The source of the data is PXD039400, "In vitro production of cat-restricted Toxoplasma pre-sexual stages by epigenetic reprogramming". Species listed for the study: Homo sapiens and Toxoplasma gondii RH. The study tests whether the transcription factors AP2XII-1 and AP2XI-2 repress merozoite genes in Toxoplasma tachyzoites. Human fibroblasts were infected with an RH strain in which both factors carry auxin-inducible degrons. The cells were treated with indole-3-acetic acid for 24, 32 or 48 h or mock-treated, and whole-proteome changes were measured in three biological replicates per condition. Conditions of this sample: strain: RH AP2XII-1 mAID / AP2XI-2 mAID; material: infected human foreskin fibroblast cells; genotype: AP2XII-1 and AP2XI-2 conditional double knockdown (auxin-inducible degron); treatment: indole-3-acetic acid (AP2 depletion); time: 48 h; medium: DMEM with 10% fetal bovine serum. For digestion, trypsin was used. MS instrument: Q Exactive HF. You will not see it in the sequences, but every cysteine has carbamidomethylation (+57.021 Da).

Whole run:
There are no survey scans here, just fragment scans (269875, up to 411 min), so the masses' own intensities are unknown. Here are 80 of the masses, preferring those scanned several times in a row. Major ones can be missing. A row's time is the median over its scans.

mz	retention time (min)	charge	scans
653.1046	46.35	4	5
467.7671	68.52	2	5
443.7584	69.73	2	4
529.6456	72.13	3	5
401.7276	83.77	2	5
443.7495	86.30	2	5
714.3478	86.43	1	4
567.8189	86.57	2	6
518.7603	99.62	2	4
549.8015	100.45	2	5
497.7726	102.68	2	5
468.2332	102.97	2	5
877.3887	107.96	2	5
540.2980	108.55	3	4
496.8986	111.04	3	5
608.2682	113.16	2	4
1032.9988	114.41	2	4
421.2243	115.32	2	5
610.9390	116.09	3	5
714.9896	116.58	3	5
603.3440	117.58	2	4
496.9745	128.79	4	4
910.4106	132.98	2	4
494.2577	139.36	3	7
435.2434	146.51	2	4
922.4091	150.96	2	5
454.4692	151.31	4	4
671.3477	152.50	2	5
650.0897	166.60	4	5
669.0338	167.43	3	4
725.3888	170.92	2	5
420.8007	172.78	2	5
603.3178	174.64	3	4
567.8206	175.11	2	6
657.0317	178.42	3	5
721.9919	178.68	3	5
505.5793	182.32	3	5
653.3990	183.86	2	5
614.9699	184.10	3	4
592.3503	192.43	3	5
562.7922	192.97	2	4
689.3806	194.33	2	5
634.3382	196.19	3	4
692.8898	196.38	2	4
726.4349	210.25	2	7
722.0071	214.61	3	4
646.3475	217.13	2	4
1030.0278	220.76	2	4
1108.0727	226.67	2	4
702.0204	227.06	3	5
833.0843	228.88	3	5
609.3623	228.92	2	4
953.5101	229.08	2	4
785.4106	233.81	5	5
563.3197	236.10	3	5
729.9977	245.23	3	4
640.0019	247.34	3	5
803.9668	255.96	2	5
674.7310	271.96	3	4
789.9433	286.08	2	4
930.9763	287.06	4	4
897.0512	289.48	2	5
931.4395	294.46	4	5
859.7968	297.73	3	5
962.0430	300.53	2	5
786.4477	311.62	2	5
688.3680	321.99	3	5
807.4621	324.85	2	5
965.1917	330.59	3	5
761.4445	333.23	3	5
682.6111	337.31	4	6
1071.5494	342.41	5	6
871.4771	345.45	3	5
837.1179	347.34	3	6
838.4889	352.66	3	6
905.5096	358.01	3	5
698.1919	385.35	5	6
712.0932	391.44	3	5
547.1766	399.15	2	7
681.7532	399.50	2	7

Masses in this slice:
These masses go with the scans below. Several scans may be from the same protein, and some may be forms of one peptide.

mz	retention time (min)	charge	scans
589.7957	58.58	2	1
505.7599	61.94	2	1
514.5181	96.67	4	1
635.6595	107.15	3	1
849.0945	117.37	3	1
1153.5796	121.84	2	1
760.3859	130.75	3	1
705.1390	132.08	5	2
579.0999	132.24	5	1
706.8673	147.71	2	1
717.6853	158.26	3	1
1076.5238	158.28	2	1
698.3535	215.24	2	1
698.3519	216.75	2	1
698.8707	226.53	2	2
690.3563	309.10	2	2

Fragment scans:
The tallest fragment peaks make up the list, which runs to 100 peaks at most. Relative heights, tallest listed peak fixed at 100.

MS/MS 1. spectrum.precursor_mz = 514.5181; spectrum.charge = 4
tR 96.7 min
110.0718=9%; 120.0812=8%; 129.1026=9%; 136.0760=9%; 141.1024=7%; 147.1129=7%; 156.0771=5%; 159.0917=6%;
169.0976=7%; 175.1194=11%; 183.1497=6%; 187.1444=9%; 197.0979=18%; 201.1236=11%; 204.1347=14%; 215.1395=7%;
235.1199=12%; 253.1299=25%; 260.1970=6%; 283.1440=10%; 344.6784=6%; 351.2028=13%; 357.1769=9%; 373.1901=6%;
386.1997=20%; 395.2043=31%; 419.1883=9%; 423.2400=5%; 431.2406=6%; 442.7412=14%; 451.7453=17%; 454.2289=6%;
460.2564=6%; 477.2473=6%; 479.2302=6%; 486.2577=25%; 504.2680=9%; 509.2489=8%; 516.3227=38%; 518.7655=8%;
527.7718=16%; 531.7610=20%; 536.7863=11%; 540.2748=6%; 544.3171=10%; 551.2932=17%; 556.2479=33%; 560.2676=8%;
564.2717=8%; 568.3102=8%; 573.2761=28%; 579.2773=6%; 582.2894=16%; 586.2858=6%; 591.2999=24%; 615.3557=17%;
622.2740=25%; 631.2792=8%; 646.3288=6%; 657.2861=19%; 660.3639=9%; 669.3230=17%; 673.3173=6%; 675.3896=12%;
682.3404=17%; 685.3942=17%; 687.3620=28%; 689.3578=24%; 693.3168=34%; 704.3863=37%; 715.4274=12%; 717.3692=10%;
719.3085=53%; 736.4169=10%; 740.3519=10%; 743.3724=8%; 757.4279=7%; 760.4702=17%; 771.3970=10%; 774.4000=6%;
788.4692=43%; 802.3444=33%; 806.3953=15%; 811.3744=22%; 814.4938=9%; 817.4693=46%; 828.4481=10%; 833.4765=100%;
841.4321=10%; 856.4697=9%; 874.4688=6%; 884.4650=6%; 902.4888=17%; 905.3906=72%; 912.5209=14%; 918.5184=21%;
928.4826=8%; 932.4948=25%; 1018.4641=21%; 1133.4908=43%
Annotated peaks: 156.0771 y1 +H | 253.1299 y2 +P | 551.2932 b5 | 344.6784 b6(2+) +H | 395.2043 b7(2+) +T | 902.4888 b8 +I | 451.7453 b8(2+) | 531.7610 b9(2+) +C | 582.2894 b10(2+) +T | 687.3620 b12(2+) +PL | 235.1199 y2-H2O | 564.2717 y5-NH3 | 874.4688 y8-H2O | 771.3970 b7-H2O | 386.1997 b7-H2O(2+) | 884.4650 b8-H2O | 442.7412 b8-H2O(2+) | 573.2761 b10-H2O(2+) | 110.0718 immonium H
Proposed peptide: HSVNLHTICTPLTTQVPH (confidence 99%)

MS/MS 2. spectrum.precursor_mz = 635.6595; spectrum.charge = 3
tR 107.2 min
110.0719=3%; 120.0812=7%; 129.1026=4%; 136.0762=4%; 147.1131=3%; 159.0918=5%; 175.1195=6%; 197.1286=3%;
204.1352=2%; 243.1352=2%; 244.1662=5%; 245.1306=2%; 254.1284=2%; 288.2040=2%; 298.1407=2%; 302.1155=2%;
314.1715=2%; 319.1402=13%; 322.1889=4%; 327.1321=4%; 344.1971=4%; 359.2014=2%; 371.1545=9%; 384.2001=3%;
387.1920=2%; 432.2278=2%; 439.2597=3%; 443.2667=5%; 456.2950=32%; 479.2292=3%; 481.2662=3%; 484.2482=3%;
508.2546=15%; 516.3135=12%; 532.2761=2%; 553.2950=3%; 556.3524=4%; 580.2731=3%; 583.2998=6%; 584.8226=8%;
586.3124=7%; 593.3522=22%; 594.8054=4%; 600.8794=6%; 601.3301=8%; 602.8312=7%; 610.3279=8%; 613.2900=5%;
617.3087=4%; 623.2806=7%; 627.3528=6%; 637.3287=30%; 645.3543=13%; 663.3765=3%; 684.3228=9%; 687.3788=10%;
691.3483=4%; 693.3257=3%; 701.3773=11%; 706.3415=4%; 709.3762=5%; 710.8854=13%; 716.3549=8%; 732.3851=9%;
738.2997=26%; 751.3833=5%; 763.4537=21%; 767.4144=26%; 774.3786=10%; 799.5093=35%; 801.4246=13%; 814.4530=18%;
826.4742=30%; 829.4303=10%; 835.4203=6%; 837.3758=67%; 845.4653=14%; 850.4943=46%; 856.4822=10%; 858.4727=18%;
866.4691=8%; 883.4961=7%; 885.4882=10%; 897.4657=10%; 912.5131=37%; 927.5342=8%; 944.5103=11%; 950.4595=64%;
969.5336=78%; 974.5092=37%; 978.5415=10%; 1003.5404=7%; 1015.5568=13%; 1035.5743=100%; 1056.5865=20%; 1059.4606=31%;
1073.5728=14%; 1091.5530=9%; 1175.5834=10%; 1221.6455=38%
Annotated peaks: 175.1195 y1 +R | 456.2950 y4 +PIA | 593.3522 y5 +H | 763.4537 y7 +GI | 850.4943 y8 +S | 978.5415 y9 +Q | 1035.5743 y10 +G | 1221.6455 y11 +W | 371.1545 b4 | 484.2482 b5 +L | 613.2900 b6 +E | 684.3228 b7 +A | 439.2597 y4-NH3 | 481.2662 y9-NH3(2+) | 314.1715 int(LEA) | 387.1920 int(SGEL) | 110.0719 immonium H | 159.0918 immonium W
Proposed peptide: PSGELEAWGQSGIHPIAR (confidence 99%)

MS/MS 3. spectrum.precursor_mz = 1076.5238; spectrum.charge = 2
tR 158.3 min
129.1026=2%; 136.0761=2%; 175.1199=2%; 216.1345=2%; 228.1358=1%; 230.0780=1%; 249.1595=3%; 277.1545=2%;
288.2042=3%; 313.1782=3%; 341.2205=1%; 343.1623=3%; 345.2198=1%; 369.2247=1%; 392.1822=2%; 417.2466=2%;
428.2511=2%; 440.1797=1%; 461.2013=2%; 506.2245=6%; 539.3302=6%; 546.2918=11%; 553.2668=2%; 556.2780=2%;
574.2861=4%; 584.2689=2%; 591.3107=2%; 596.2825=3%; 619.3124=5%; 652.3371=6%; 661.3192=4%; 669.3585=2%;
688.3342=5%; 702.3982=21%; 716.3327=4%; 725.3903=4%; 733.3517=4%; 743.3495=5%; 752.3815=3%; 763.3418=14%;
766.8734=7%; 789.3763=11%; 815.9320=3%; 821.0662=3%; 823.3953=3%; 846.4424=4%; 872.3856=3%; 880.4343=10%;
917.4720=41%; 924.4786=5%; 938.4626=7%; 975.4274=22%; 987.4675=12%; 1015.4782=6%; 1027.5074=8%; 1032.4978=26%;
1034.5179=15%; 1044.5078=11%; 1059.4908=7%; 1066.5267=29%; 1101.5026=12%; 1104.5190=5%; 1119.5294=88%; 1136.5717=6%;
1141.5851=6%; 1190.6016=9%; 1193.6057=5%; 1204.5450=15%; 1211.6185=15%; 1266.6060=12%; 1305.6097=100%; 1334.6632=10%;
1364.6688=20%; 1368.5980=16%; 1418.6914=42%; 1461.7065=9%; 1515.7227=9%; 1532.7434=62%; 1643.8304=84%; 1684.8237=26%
Annotated peaks: 175.1199 y1 +R | 288.2042 y2 +L | 417.2466 y3 +E | 546.2918 y4 +E | 661.3192 y5 +D | 789.3763 y6 +Q | 917.4720 y7 +K | 1305.6097 y10 +WSD | 1418.6914 y11 +L | 1532.7434 y12 +N | 766.8734 y12(2+) | 880.4343 y14(2+) +NL | 277.1545 b2 +YL | 392.1822 b3 +D | 506.2245 b4 +N | 619.3124 b5 +L | 733.3517 b6 +N | 846.4424 b7 +L | 1101.5026 y9-H2O | 1515.7227 y12-NH3 | 716.3327 b6-NH3 | 1015.4782 b8-NH3 | 249.1595 a2 | 228.1358 int(NL) | 230.0780 int(DN) | 341.2205 int(LNL) | 343.1623 int(LDN) | 136.0761 immonium Y
Proposed peptide: YLDNLNLWSDKQDEELR at M+1 (confidence 99%)

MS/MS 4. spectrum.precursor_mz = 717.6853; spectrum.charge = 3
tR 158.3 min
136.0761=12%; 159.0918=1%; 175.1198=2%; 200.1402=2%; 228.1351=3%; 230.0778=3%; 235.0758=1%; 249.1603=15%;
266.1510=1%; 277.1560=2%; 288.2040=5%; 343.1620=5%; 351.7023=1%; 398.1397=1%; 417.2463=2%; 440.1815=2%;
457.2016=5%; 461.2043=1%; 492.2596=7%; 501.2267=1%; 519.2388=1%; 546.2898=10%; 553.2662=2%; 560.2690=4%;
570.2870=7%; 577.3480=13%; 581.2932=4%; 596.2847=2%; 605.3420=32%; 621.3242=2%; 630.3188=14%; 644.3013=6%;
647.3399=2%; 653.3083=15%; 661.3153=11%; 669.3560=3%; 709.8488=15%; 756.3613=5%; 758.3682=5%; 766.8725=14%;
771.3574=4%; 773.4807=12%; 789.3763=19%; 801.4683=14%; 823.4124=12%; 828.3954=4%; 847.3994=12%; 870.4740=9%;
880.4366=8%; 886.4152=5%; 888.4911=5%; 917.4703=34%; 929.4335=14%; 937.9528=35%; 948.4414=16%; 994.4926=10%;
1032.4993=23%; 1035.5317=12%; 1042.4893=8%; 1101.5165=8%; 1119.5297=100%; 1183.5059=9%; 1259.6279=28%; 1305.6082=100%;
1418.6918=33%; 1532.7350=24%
Annotated peaks: 175.1198 y1 +R | 288.2040 y2 +L | 417.2463 y3 +E | 546.2898 y4 +E | 661.3153 y5 +D | 789.3763 y6 +Q | 917.4703 y7 +K | 560.2690 y9(2+) +SD | 1305.6082 y10 +W | 653.3083 y10(2+) | 1418.6918 y11 +L | 709.8488 y11(2+) | 1532.7350 y12 +N | 766.8725 y12(2+) | 823.4124 y13(2+) +L | 880.4366 y14(2+) +N | 937.9528 y15(2+) +D | 994.4926 y16(2+) +L | 277.1560 b2 +YL | 771.3574 y6-H2O | 929.4335 y15-NH3(2+) | 249.1603 a2 | 200.1402 int(NL-CO) | 228.1351 int(NL) | 230.0778 int(DN) | 343.1620 int(LDN) | 457.2016 int(DNLN) | 136.0761 immonium Y | 159.0918 immonium W
Proposed peptide: YLDNLNLWSDKQDEELR (confidence 99%)

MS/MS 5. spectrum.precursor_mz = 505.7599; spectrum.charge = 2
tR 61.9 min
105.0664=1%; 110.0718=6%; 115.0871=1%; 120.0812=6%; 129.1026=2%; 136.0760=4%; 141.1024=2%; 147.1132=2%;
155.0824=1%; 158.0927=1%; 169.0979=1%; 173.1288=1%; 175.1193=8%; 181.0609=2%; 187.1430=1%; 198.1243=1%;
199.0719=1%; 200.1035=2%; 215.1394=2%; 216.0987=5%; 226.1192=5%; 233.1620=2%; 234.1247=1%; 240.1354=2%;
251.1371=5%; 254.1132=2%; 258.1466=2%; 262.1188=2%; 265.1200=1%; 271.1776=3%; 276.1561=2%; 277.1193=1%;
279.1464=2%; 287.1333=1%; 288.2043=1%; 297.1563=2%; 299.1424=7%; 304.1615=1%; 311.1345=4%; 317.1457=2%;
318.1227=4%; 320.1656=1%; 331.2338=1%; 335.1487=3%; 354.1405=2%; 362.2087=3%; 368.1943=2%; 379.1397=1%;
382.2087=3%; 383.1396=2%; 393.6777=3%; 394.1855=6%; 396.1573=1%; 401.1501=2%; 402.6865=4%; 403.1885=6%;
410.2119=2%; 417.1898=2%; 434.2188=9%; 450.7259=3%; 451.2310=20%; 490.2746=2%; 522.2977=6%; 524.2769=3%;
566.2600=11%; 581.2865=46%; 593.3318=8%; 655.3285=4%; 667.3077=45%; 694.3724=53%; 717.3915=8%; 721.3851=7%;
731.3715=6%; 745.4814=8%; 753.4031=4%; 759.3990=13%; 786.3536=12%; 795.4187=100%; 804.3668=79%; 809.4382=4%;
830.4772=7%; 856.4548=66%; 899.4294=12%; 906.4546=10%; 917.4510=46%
Annotated peaks: 175.1193 y1 +R | 335.1487 y2 +C | 434.2188 y3 +V | 581.2865 y4 +F | 694.3724 y5 +L | 795.4187 y6 +T | 216.0987 b2 +SQ | 317.1457 b3 +T | 158.0927 y1-NH3 | 318.1227 y2-NH3 | 417.1898 y3-NH3 | 906.4546 y7-NH3 | 199.0719 b2-NH3 | 362.2087 int(TLF) | 120.0812 immonium F
Proposed peptide: SQTLFVCR (confidence 99%)
Further peaks fit a co-eluting peptide: APQAAGVIHTDFER (3+), giving 169.0979 b2 | 297.1563 b3 | 304.1615 y2 | 368.1943 b4 | 451.2310 y3 | 566.2600 y4 | 667.3077 y5 | 804.3668 y6 | 917.4510 y7

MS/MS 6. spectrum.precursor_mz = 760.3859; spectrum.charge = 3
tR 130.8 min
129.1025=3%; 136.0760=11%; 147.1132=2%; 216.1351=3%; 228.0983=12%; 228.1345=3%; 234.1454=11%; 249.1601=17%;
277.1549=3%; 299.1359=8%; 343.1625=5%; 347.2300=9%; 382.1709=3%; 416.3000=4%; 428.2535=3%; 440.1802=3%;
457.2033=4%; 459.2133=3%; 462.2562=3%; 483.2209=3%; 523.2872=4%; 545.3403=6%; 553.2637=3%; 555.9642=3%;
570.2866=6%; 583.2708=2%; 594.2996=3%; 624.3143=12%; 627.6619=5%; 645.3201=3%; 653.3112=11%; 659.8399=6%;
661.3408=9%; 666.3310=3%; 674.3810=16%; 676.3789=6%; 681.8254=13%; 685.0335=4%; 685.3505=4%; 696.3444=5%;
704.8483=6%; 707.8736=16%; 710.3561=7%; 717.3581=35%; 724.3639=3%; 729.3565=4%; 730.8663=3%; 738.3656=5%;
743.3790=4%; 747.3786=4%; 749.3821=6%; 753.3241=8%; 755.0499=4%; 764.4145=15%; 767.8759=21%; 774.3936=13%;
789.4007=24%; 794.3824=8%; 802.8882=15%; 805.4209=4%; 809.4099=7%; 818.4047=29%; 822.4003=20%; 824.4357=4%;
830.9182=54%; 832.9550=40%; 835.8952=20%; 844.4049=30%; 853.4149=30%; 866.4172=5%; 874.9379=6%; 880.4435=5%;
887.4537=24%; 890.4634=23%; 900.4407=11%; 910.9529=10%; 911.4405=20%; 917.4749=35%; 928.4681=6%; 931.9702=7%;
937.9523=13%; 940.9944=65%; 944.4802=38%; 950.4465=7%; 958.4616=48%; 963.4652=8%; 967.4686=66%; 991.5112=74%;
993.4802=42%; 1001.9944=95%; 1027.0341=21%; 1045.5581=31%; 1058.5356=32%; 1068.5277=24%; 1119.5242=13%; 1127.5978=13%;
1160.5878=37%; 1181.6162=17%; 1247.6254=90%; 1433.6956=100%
Relative to scan 4, this peptide measures about 128.10 Da heavier. The peaks in common include that scan's b2. Moved by the same mass: scan 4's y2 to 416.3000 (y3 here), y3 to 545.3403 (y4 here), y4 to 674.3810 (y5 here), y5 to 789.4007 (y6 here), y6 to 917.4749 (y7 here).
Annotated peaks: 147.1132 y1 +K | 416.3000 y3 +LR | 545.3403 y4 +E | 674.3810 y5 +E | 789.4007 y6 +D | 917.4749 y7 +Q | 1045.5581 y8 +K | 523.2872 y8(2+) | 1160.5878 y9 +D | 1247.6254 y10 +S | 624.3143 y10(2+) | 1433.6956 y11 +W | 717.3581 y11(2+) | 830.9182 y13(2+) +NL | 887.4537 y14(2+) +L | 944.4802 y15(2+) +N | 1001.9944 y16(2+) +D | 1058.5356 y17(2+) +L | 277.1549 b2 +YL | 681.8254 b11(2+) | 129.1025 y1-H2O | 900.4407 y7-NH3 | 822.4003 y13-NH3(2+) | 993.4802 y16-NH3(2+) | 794.3824 b13-H2O(2+) | 249.1601 a2 | 228.1345 int(NL) | 343.1625 int(LDN) | 457.2033 int(DNLN) | 136.0760 immonium Y
Proposed peptide: YLDNLNLWSDKQDEELRK (confidence 99%)

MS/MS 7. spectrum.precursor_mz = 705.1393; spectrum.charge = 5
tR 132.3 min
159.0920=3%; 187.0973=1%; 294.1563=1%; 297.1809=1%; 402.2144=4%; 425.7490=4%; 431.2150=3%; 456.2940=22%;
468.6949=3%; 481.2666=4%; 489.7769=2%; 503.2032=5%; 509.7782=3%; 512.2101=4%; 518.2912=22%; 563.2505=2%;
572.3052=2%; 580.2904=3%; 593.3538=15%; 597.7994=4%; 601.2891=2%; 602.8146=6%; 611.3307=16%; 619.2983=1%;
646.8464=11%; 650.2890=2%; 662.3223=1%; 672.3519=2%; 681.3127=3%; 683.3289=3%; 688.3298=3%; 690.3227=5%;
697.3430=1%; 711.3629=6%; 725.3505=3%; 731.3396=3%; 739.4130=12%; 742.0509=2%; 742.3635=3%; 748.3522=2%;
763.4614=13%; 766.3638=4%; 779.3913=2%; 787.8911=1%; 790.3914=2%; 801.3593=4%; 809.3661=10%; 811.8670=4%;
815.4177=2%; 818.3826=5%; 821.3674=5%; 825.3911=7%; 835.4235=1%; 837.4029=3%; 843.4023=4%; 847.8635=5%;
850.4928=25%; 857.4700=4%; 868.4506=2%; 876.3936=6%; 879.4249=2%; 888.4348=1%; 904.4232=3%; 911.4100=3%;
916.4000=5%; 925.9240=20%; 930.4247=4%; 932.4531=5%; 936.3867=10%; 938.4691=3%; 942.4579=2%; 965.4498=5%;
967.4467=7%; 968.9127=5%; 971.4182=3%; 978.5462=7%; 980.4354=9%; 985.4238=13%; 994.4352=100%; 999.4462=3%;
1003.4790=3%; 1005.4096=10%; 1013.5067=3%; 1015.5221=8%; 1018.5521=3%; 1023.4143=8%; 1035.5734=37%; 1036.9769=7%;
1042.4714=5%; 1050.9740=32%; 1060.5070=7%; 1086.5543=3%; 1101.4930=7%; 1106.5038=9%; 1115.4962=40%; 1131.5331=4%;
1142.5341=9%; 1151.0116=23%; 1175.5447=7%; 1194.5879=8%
Against scan 2, this peptide measures about 1616.70 Da heavier. Shared peaks include scan 2's y4, y5, y7, y8, y9 and y10.
Annotated peaks: 456.2940 y4 | 593.3538 y5 +H | 297.1809 y5(2+) | 763.4614 y7 +GI | 850.4928 y8 +S | 425.7490 y8(2+) | 978.5462 y9 +Q | 489.7769 y9(2+) | 1035.5734 y10 +G | 518.2912 y10(2+) | 611.3307 y11(2+) +W | 646.8464 y12(2+) +A | 711.3629 y13(2+) +E | 742.0509 y20(3+) | 294.1563 b3 +VGH | 431.2150 b4 +H | 619.2983 b6 +ST | 821.3674 b8 +SD | 936.3867 b9 +D | 468.6949 b9(2+) | 1023.4143 b10 +S | 512.2101 b10(2+) | 809.3661 b14(2+) | 994.4352 b18(2+) | 1050.9740 b19(2+) +L | 1115.4962 b20(2+) +E | 1151.0116 b21(2+) +A | 481.2666 y9-NH3(2+) | 1018.5521 y10-NH3 | 509.7782 y10-NH3(2+) | 602.8146 y11-NH3(2+) | 601.2891 b6-H2O | 688.3298 b7-H2O | 1005.4096 b10-H2O | 503.2032 b10-H2O(2+) | 985.4238 b18-H2O(2+) | 1042.4714 b19-NH3(2+) | 1106.5038 b20-H2O(2+) | 159.0920 immonium W
Proposed peptide: VGHHSTSDDSFQYRPSGELEAWGQSGIHPIAR (confidence 99%)

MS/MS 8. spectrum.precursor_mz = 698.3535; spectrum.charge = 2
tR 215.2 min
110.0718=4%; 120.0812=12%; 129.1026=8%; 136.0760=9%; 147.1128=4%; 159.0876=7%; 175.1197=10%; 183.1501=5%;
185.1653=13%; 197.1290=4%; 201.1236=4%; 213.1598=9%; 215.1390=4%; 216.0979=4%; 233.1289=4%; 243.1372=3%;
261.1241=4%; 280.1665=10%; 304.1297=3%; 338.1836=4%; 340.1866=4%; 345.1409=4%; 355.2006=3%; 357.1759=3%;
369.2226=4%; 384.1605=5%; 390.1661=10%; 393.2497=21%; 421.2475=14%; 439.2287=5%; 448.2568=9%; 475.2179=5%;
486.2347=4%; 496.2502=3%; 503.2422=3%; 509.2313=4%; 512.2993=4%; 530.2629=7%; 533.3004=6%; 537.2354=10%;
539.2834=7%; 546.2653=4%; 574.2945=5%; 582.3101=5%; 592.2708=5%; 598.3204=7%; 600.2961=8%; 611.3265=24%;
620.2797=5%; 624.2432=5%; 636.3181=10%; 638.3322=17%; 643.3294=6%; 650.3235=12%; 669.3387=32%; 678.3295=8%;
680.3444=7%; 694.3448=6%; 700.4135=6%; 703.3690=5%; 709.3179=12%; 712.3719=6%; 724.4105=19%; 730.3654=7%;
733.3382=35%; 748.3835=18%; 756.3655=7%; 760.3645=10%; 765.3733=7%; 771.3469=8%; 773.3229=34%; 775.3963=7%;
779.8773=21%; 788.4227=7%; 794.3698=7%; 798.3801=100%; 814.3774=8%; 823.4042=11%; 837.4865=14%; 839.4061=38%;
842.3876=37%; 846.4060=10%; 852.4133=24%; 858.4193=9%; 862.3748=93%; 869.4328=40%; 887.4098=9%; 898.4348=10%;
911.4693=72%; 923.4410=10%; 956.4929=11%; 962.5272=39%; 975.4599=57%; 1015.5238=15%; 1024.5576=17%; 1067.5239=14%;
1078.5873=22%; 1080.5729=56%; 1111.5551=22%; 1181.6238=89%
Annotated peaks: 175.1197 y1 +R | 338.1836 y2 +Y | 439.2287 y3 +T | 733.3382 y5 +FM(ox) | 862.3748 y6 +E | 975.4599 y7 +I | 421.2475 b4 | 669.3387 y5-CH4SO | 798.3801 y6-CH4SO | 911.4693 y7-CH4SO | 280.1665 a3 | 393.2497 a4 | 120.0812 immonium F | 136.0760 immonium Y
Proposed peptide: (pyro)-QPVLIEFM(ox)TYR (confidence 98%)

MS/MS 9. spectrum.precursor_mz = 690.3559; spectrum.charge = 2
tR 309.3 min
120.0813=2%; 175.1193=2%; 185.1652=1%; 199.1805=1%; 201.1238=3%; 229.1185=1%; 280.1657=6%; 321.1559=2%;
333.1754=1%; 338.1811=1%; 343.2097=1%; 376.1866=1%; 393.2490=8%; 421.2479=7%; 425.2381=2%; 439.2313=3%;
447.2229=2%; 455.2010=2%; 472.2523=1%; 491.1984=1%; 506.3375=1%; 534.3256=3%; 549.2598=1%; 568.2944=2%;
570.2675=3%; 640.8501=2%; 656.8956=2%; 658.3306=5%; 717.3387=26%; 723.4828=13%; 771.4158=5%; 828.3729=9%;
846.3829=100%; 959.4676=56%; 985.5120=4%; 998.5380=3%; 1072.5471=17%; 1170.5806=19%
Compared with scan 8, the neutral mass is about 16.00 Da lighter. The peaks in common include that scan's b4, y1, y2 and y3. Moved by the same mass: scan 8's y5 to 717.3387, y6 to 846.3829, y7 to 959.4676.
Annotated peaks: 175.1193 y1 +R | 338.1811 y2 +Y | 439.2313 y3 +T | 570.2675 y4 +M | 717.3387 y5 +F | 846.3829 y6 +E | 959.4676 y7 +I | 1072.5471 y8 +L | 421.2479 b4 | 534.3256 b5 +I | 321.1559 y2-NH3 | 828.3729 y6-H2O | 280.1657 a3 | 393.2490 a4 | 506.3375 a5 | 120.0813 immonium F
Proposed peptide: (pyro)-QPVLIEFMTYR (confidence 99%)

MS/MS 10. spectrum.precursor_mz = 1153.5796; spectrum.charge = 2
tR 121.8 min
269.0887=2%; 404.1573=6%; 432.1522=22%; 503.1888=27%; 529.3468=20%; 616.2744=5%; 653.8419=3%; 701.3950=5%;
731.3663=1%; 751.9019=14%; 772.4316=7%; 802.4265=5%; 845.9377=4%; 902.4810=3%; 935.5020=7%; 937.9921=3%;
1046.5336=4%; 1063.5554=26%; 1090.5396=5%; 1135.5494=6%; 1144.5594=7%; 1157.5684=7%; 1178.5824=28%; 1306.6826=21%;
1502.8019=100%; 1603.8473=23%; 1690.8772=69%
Annotated peaks: 529.3468 y5 | 701.3950 y7 +GD | 772.4316 y8 +A | 935.5020 y9 +Y | 1063.5554 y10 +Q | 1178.5824 y11 +D | 1306.6826 y12 +K | 653.8419 y12(2+) | 1502.8019 y14 +PV | 751.9019 y14(2+) | 1603.8473 y15 +T | 802.4265 y15(2+) | 1690.8772 y16 +S | 845.9377 y16(2+) | 902.4810 y17(2+) +I | 269.0887 b3 +N(-nh3)NG | 432.1522 b4 +Y | 503.1888 b5 +A | 616.2744 b6 +I | 1046.5336 y10-NH3 | 404.1573 a4
Proposed peptide: N(-nh3)NGYAISTPVKDQYAGDGIAIR (confidence 35%); else NN(-nh3)GYAISTPVKDQYAGDGIAIR (confidence 35%)
The doubt is over which residue is modified.

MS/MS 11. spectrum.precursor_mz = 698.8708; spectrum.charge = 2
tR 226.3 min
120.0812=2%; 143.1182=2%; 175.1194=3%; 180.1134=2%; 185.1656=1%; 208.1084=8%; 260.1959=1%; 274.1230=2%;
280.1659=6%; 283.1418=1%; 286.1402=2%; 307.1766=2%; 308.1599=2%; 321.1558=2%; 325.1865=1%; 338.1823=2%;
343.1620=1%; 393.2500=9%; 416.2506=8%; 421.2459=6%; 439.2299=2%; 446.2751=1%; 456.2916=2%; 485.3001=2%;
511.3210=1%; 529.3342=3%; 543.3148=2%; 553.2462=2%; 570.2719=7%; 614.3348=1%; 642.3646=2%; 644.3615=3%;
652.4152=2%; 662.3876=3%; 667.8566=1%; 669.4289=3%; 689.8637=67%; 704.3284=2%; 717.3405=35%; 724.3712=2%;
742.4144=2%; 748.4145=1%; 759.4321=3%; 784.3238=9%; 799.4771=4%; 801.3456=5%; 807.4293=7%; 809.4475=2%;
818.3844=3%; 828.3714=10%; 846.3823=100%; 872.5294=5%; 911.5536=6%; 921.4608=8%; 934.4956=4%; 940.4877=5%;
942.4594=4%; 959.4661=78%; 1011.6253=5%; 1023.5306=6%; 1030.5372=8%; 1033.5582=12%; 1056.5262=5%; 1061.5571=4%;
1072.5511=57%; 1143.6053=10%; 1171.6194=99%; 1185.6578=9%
Relative to scan 9, the neutral mass is about 17.03 Da heavier. Shared peaks include that scan's y1, y2, y3, y4, y5, y6, y7 and y8.
Annotated peaks: 175.1194 y1 +R | 338.1823 y2 +Y | 439.2299 y3 +T | 570.2719 y4 +M | 717.3405 y5 +F | 846.3823 y6 +E | 959.4661 y7 +I | 1072.5511 y8 +L | 1171.6194 y9 +V | 325.1865 b3 +QPV | 321.1558 y2-NH3 | 553.2462 y4-NH3 | 828.3714 y6-H2O | 208.1084 b2-H2O | 307.1766 b3-H2O | 308.1599 b3-NH3 | 421.2459 b4-NH3 | 662.3876 b6-H2O | 689.8637 p-H2O(2+) | 120.0812 immonium F
Proposed peptide: QPVLIEFMTYR (confidence 99%)

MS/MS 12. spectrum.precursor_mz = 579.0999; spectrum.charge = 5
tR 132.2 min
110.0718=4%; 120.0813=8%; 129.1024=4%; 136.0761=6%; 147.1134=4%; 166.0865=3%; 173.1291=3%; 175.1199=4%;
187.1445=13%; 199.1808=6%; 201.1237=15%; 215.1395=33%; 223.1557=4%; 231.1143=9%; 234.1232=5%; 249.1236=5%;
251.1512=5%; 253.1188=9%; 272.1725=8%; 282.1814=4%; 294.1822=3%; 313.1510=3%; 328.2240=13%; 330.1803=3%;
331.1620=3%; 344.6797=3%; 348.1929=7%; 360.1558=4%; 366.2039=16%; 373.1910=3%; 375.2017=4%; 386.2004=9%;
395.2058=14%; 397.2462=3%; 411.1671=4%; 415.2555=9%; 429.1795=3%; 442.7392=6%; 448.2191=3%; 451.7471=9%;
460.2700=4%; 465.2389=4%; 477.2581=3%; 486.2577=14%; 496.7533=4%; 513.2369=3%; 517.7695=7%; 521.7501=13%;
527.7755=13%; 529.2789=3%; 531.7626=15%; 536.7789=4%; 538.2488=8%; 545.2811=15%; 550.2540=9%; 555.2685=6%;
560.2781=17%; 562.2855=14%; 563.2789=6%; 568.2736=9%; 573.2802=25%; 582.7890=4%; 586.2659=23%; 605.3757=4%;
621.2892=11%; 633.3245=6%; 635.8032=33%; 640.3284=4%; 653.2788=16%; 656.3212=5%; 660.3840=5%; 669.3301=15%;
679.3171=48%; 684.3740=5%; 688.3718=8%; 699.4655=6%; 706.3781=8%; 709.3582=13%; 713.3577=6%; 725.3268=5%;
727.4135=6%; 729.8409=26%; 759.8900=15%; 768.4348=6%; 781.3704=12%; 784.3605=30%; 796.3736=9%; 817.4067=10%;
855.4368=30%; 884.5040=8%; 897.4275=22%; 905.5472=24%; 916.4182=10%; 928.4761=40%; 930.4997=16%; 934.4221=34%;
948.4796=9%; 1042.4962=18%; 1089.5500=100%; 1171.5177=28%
Relative to scan 1, this peptide measures about 836.42 Da heavier. Recurring here: that scan's b6(2+), b7(2+), b8(2+) and b9(2+). Moved by the same mass: scan 1's y2 to 1089.5500 (y11 here).
Annotated peaks: 147.1134 y1 +K | 294.1822 y2 +F | 713.3577 y7 | 855.4368 y9 +AA | 496.7533 y10(2+) +H | 1089.5500 y11 +P | 545.2811 y11(2+) | 709.3582 y14(2+) +TQV | 759.8900 y15(2+) +T | 344.6797 b6(2+) | 395.2058 b7(2+) +T | 451.7471 b8(2+) +I | 531.7626 b9(2+) +C | 129.1024 y1-H2O | 348.1929 y3-NH3 | 568.2736 y5-NH3 | 386.2004 b7-H2O(2+) | 442.7392 b8-H2O(2+) | 573.2802 b10-H2O(2+) | 313.1510 int(TTQ-H2O) | 331.1620 int(TTQ) | 110.0718 immonium H | 120.0813 immonium F | 136.0761 immonium Y
Proposed peptide: HSVNLHTICTPLTTQVPHAAGAGYAFK (confidence 90%)

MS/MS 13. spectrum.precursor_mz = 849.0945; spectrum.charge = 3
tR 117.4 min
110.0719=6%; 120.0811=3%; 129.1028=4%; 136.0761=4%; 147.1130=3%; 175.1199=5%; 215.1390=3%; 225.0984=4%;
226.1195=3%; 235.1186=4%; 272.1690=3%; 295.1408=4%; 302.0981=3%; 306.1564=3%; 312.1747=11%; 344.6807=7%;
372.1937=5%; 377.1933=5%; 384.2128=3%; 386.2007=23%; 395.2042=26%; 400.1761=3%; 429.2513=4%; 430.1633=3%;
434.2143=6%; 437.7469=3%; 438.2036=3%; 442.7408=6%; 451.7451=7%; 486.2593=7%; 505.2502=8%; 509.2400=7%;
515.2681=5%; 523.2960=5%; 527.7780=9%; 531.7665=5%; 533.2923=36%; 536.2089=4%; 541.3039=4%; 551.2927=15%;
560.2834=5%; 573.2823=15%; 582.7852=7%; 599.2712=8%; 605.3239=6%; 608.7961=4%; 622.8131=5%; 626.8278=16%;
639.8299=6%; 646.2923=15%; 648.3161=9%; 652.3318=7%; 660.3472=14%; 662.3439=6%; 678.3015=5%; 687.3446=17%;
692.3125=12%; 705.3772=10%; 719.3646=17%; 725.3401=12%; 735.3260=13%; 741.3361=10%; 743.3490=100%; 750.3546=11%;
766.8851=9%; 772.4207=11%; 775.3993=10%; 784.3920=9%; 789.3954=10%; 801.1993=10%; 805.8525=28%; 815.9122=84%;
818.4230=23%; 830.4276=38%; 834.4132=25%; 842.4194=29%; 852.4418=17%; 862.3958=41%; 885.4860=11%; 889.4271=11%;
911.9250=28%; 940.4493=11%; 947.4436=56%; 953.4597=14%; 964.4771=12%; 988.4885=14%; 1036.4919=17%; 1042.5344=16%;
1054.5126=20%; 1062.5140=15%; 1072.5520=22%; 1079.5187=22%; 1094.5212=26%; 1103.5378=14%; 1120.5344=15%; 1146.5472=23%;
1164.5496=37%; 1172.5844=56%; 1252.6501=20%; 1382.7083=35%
Against scan 12, this peptide measures about 346.20 Da lighter. The peaks in common include scan 12's b6(2+), b7(2+), b8(2+) and b9(2+). Moved by the same mass: scan 12's y9 to 509.2400 (y6 here), y11 to 743.3490 (y8 here).
Annotated peaks: 509.2400 y6 | 646.2923 y7 +H | 743.3490 y8 +P | 842.4194 y9 +V | 1172.5844 y12 +TTQ | 1382.7083 y14 +PL | 1054.5126 y20(2+) | 225.0984 b2 +HS | 438.2036 b4 +VN | 551.2927 b5 +L | 344.6807 b6(2+) +H | 789.3954 b7 +T | 395.2042 b7(2+) | 451.7451 b8(2+) +I | 1062.5140 b9 +C | 531.7665 b9(2+) | 687.3446 b12(2+) +TPL | 852.4418 b15(2+) +TTQ | 953.4597 y10-NH3 | 306.1564 b3-H2O | 533.2923 b5-H2O | 386.2007 b7-H2O(2+) | 442.7408 b8-H2O(2+) | 1146.5472 b10-NH3 | 573.2823 b10-H2O(2+) | 523.2960 a5 | 377.1933 int(PHAA) | 434.2143 int(PHAAG) | 505.2502 int(PHAAGA) | 110.0719 immonium H | 136.0761 immonium Y
Proposed peptide: HSVNLHTICTPLTTQVPHAAGAGY (confidence 99%)

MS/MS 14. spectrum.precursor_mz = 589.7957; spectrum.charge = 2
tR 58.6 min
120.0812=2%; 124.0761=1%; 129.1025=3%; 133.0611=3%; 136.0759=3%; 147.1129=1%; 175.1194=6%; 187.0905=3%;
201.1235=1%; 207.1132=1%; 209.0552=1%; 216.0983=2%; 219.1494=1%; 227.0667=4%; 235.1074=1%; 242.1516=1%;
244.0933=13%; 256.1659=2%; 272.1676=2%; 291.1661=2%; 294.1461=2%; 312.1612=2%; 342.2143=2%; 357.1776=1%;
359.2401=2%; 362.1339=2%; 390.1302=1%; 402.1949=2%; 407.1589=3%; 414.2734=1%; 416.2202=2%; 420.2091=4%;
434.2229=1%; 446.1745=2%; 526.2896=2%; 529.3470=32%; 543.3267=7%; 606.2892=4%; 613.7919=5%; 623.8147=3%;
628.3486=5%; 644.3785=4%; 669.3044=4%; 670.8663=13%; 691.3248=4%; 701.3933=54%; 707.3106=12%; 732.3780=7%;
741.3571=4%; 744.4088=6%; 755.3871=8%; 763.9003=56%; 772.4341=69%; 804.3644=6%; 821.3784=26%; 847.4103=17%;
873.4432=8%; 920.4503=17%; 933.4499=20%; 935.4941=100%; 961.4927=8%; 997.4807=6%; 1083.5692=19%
Annotated peaks: 175.1194 y1 +R | 359.2401 y3 +AI | 529.3470 y5 +GI | 644.3785 y6 +D | 701.3933 y7 +G | 772.4341 y8 +A | 935.4941 y9 +Y | 244.0933 b2 +DQ | 407.1589 b3 +Y | 342.2143 y3-NH3 | 227.0667 b2-NH3 | 390.1302 b3-NH3 | 216.0983 a2 | 207.1132 int(YA-CO) | 235.1074 int(YA) | 242.1516 int(GIA) | 357.1776 int(DGIA) | 136.0759 immonium Y
Proposed peptide: DQYAGDGIAIR (confidence 99%)
Further peaks fit a co-eluting peptide: GVVVNTWEGSK (2+), giving 147.1129 y1 | 256.1659 b3 | 291.1661 y3 | 420.2091 y4 | 606.2892 y5 | 821.3784 y7 | 920.4503 y8

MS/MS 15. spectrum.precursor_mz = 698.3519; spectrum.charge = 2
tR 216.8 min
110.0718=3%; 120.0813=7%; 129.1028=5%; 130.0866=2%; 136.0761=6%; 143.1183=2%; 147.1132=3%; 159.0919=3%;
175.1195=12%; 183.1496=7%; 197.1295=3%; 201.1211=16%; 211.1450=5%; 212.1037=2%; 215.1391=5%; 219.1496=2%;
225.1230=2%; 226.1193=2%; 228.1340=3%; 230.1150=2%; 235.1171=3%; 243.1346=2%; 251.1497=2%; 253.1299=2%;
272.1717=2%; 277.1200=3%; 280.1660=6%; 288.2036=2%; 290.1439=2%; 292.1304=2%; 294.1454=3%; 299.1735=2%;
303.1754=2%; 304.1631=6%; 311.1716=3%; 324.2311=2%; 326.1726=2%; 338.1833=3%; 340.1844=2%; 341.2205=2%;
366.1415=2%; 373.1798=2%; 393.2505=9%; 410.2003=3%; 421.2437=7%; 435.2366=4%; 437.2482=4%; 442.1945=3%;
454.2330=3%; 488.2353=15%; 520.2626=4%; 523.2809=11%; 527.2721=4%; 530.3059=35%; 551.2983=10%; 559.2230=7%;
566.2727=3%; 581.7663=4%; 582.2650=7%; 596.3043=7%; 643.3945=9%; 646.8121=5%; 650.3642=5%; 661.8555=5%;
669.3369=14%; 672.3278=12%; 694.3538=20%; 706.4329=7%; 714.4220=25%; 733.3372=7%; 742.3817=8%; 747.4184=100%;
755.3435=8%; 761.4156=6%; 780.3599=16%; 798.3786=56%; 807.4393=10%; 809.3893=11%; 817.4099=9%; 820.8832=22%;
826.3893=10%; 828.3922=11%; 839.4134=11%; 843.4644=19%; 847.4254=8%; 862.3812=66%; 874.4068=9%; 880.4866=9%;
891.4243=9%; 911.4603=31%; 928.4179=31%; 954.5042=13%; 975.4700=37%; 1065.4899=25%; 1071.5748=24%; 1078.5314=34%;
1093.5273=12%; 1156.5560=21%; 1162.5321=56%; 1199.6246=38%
Same precursor as scan 8, but 2 min later. The peaks in common include scan 8's b4, y1, y2, y5, y6 and y7.
Annotated peaks: 175.1195 y1 +R | 338.1833 y2 +Y | 733.3372 y5 +FM(ox)T | 862.3812 y6 +E | 975.4700 y7 +I | 488.2353 y7(2+) | 421.2437 b4 | 669.3369 y5-CH4SO | 798.3786 y6-CH4SO | 911.4603 y7-CH4SO | 280.1660 a3 | 393.2505 a4 | 120.0813 immonium F | 136.0761 immonium Y
Proposed peptide: (pyro)-QPVLIEFM(ox)TYR (confidence 85%)

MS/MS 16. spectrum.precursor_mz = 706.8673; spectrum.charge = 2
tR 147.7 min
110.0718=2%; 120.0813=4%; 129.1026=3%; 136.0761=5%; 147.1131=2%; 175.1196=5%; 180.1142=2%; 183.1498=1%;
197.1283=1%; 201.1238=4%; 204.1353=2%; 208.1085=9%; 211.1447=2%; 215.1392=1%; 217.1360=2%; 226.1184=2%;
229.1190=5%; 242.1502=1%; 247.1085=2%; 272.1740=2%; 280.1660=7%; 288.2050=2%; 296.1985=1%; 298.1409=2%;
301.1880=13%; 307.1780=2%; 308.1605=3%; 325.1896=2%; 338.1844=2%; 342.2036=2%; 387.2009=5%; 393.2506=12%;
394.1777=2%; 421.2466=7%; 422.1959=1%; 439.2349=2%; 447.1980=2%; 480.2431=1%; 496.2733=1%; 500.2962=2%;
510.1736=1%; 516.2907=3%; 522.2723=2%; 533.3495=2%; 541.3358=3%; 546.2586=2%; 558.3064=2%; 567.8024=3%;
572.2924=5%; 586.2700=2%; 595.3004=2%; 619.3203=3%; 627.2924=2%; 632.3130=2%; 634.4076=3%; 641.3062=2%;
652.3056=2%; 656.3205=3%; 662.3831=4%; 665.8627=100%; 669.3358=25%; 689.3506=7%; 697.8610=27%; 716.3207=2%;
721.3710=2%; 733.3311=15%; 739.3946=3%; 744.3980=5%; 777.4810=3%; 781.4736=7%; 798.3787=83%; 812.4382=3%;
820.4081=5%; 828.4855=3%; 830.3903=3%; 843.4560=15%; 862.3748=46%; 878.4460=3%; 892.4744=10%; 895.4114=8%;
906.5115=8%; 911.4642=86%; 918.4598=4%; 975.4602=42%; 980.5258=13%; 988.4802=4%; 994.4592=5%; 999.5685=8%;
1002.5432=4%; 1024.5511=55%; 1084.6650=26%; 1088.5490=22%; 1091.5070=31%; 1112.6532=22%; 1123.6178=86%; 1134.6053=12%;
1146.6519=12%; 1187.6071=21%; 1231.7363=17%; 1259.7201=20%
Against scan 11, the neutral mass is about 15.99 Da heavier. The peaks in common include scan 11's b3, y1, y2 and y3. Shifted by that mass: that scan's y4 to 586.2700, y5 to 733.3311, y6 to 862.3748, y7 to 975.4602, y8 to 1088.5490.
Annotated peaks: 175.1196 y1 +R | 338.1844 y2 +Y | 439.2349 y3 +T | 586.2700 y4 +M(ox) | 733.3311 y5 +F | 862.3748 y6 +E | 975.4602 y7 +I | 1088.5490 y8 +L | 1187.6071 y9 +V | 226.1184 b2 +QP | 325.1896 b3 +V | 422.1959 y3-NH3 | 522.2723 y4-CH4SO | 669.3358 y5-CH4SO | 716.3207 y5-NH3 | 798.3787 y6-CH4SO | 911.4642 y7-CH4SO | 1024.5511 y8-CH4SO | 1123.6178 y9-CH4SO | 208.1085 b2-H2O | 307.1780 b3-H2O | 308.1605 b3-NH3 | 421.2466 b4-NH3 | 533.3495 b5-H2O | 662.3831 b6-H2O | 697.8610 p-H2O(2+) | 120.0813 immonium F | 136.0761 immonium Y
Proposed peptide: QPVLIEFM(ox)TYR (confidence 99%)

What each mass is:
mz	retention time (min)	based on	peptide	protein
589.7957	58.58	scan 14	DQYAGDGIAIR	2-oxoisovalerate dehydrogenase subunit alpha (A0A125YLZ8)
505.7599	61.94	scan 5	SQTLFVCR	2-oxoisovalerate dehydrogenase subunit alpha (A0A125YLZ8)
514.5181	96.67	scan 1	HSVNLHTICTPLTTQVPH	2-oxoisovalerate dehydrogenase subunit alpha (A0A125YLZ8)
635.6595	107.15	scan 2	PSGELEAWGQSGIHPIAR	2-oxoisovalerate dehydrogenase subunit alpha (A0A125YLZ8)
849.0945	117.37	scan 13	HSVNLHTICTPLTTQVPHAAGAGY	2-oxoisovalerate dehydrogenase subunit alpha (A0A125YLZ8)
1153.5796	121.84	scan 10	N(-nh3)NGYAISTPVKDQYAGDGIAIR (only a guess)	2-oxoisovalerate dehydrogenase subunit alpha (A0A125YLZ8), if the peptide is right
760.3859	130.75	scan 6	YLDNLNLWSDKQDEELRK	2-oxoisovalerate dehydrogenase subunit alpha (A0A125YLZ8)
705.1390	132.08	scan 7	VGHHSTSDDSFQYRPSGELEAWGQSGIHPIAR	2-oxoisovalerate dehydrogenase subunit alpha (A0A125YLZ8)
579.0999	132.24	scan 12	HSVNLHTICTPLTTQVPHAAGAGYAFK	2-oxoisovalerate dehydrogenase subunit alpha (A0A125YLZ8)
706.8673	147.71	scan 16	QPVLIEFM(ox)TYR	2-oxoisovalerate dehydrogenase subunit alpha (A0A125YLZ8)
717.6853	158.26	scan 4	YLDNLNLWSDKQDEELR	2-oxoisovalerate dehydrogenase subunit alpha (A0A125YLZ8)
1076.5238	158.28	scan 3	YLDNLNLWSDKQDEELR at M+1	2-oxoisovalerate dehydrogenase subunit alpha (A0A125YLZ8)
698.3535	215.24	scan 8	(pyro)-QPVLIEFM(ox)TYR	2-oxoisovalerate dehydrogenase subunit alpha (A0A125YLZ8)
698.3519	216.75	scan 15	(pyro)-QPVLIEFM(ox)TYR	2-oxoisovalerate dehydrogenase subunit alpha (A0A125YLZ8)
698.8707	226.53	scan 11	QPVLIEFMTYR	2-oxoisovalerate dehydrogenase subunit alpha (A0A125YLZ8)
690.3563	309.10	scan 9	(pyro)-QPVLIEFMTYR	2-oxoisovalerate dehydrogenase subunit alpha (A0A125YLZ8)

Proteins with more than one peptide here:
- Scans 1, 2, 3, 4, 5, 6, 7, 8, 9, 11, 12, 13, 14, 15 and 16: 10 peptides of 2-oxoisovalerate dehydrogenase subunit alpha (TGVEG_239490, A0A125YLZ8, Toxoplasma gondii). These scans cover residues 320-346, 380-387, 399-409, 444-486 and 490-507 of its 571 residues. Scan 10 may belong here too.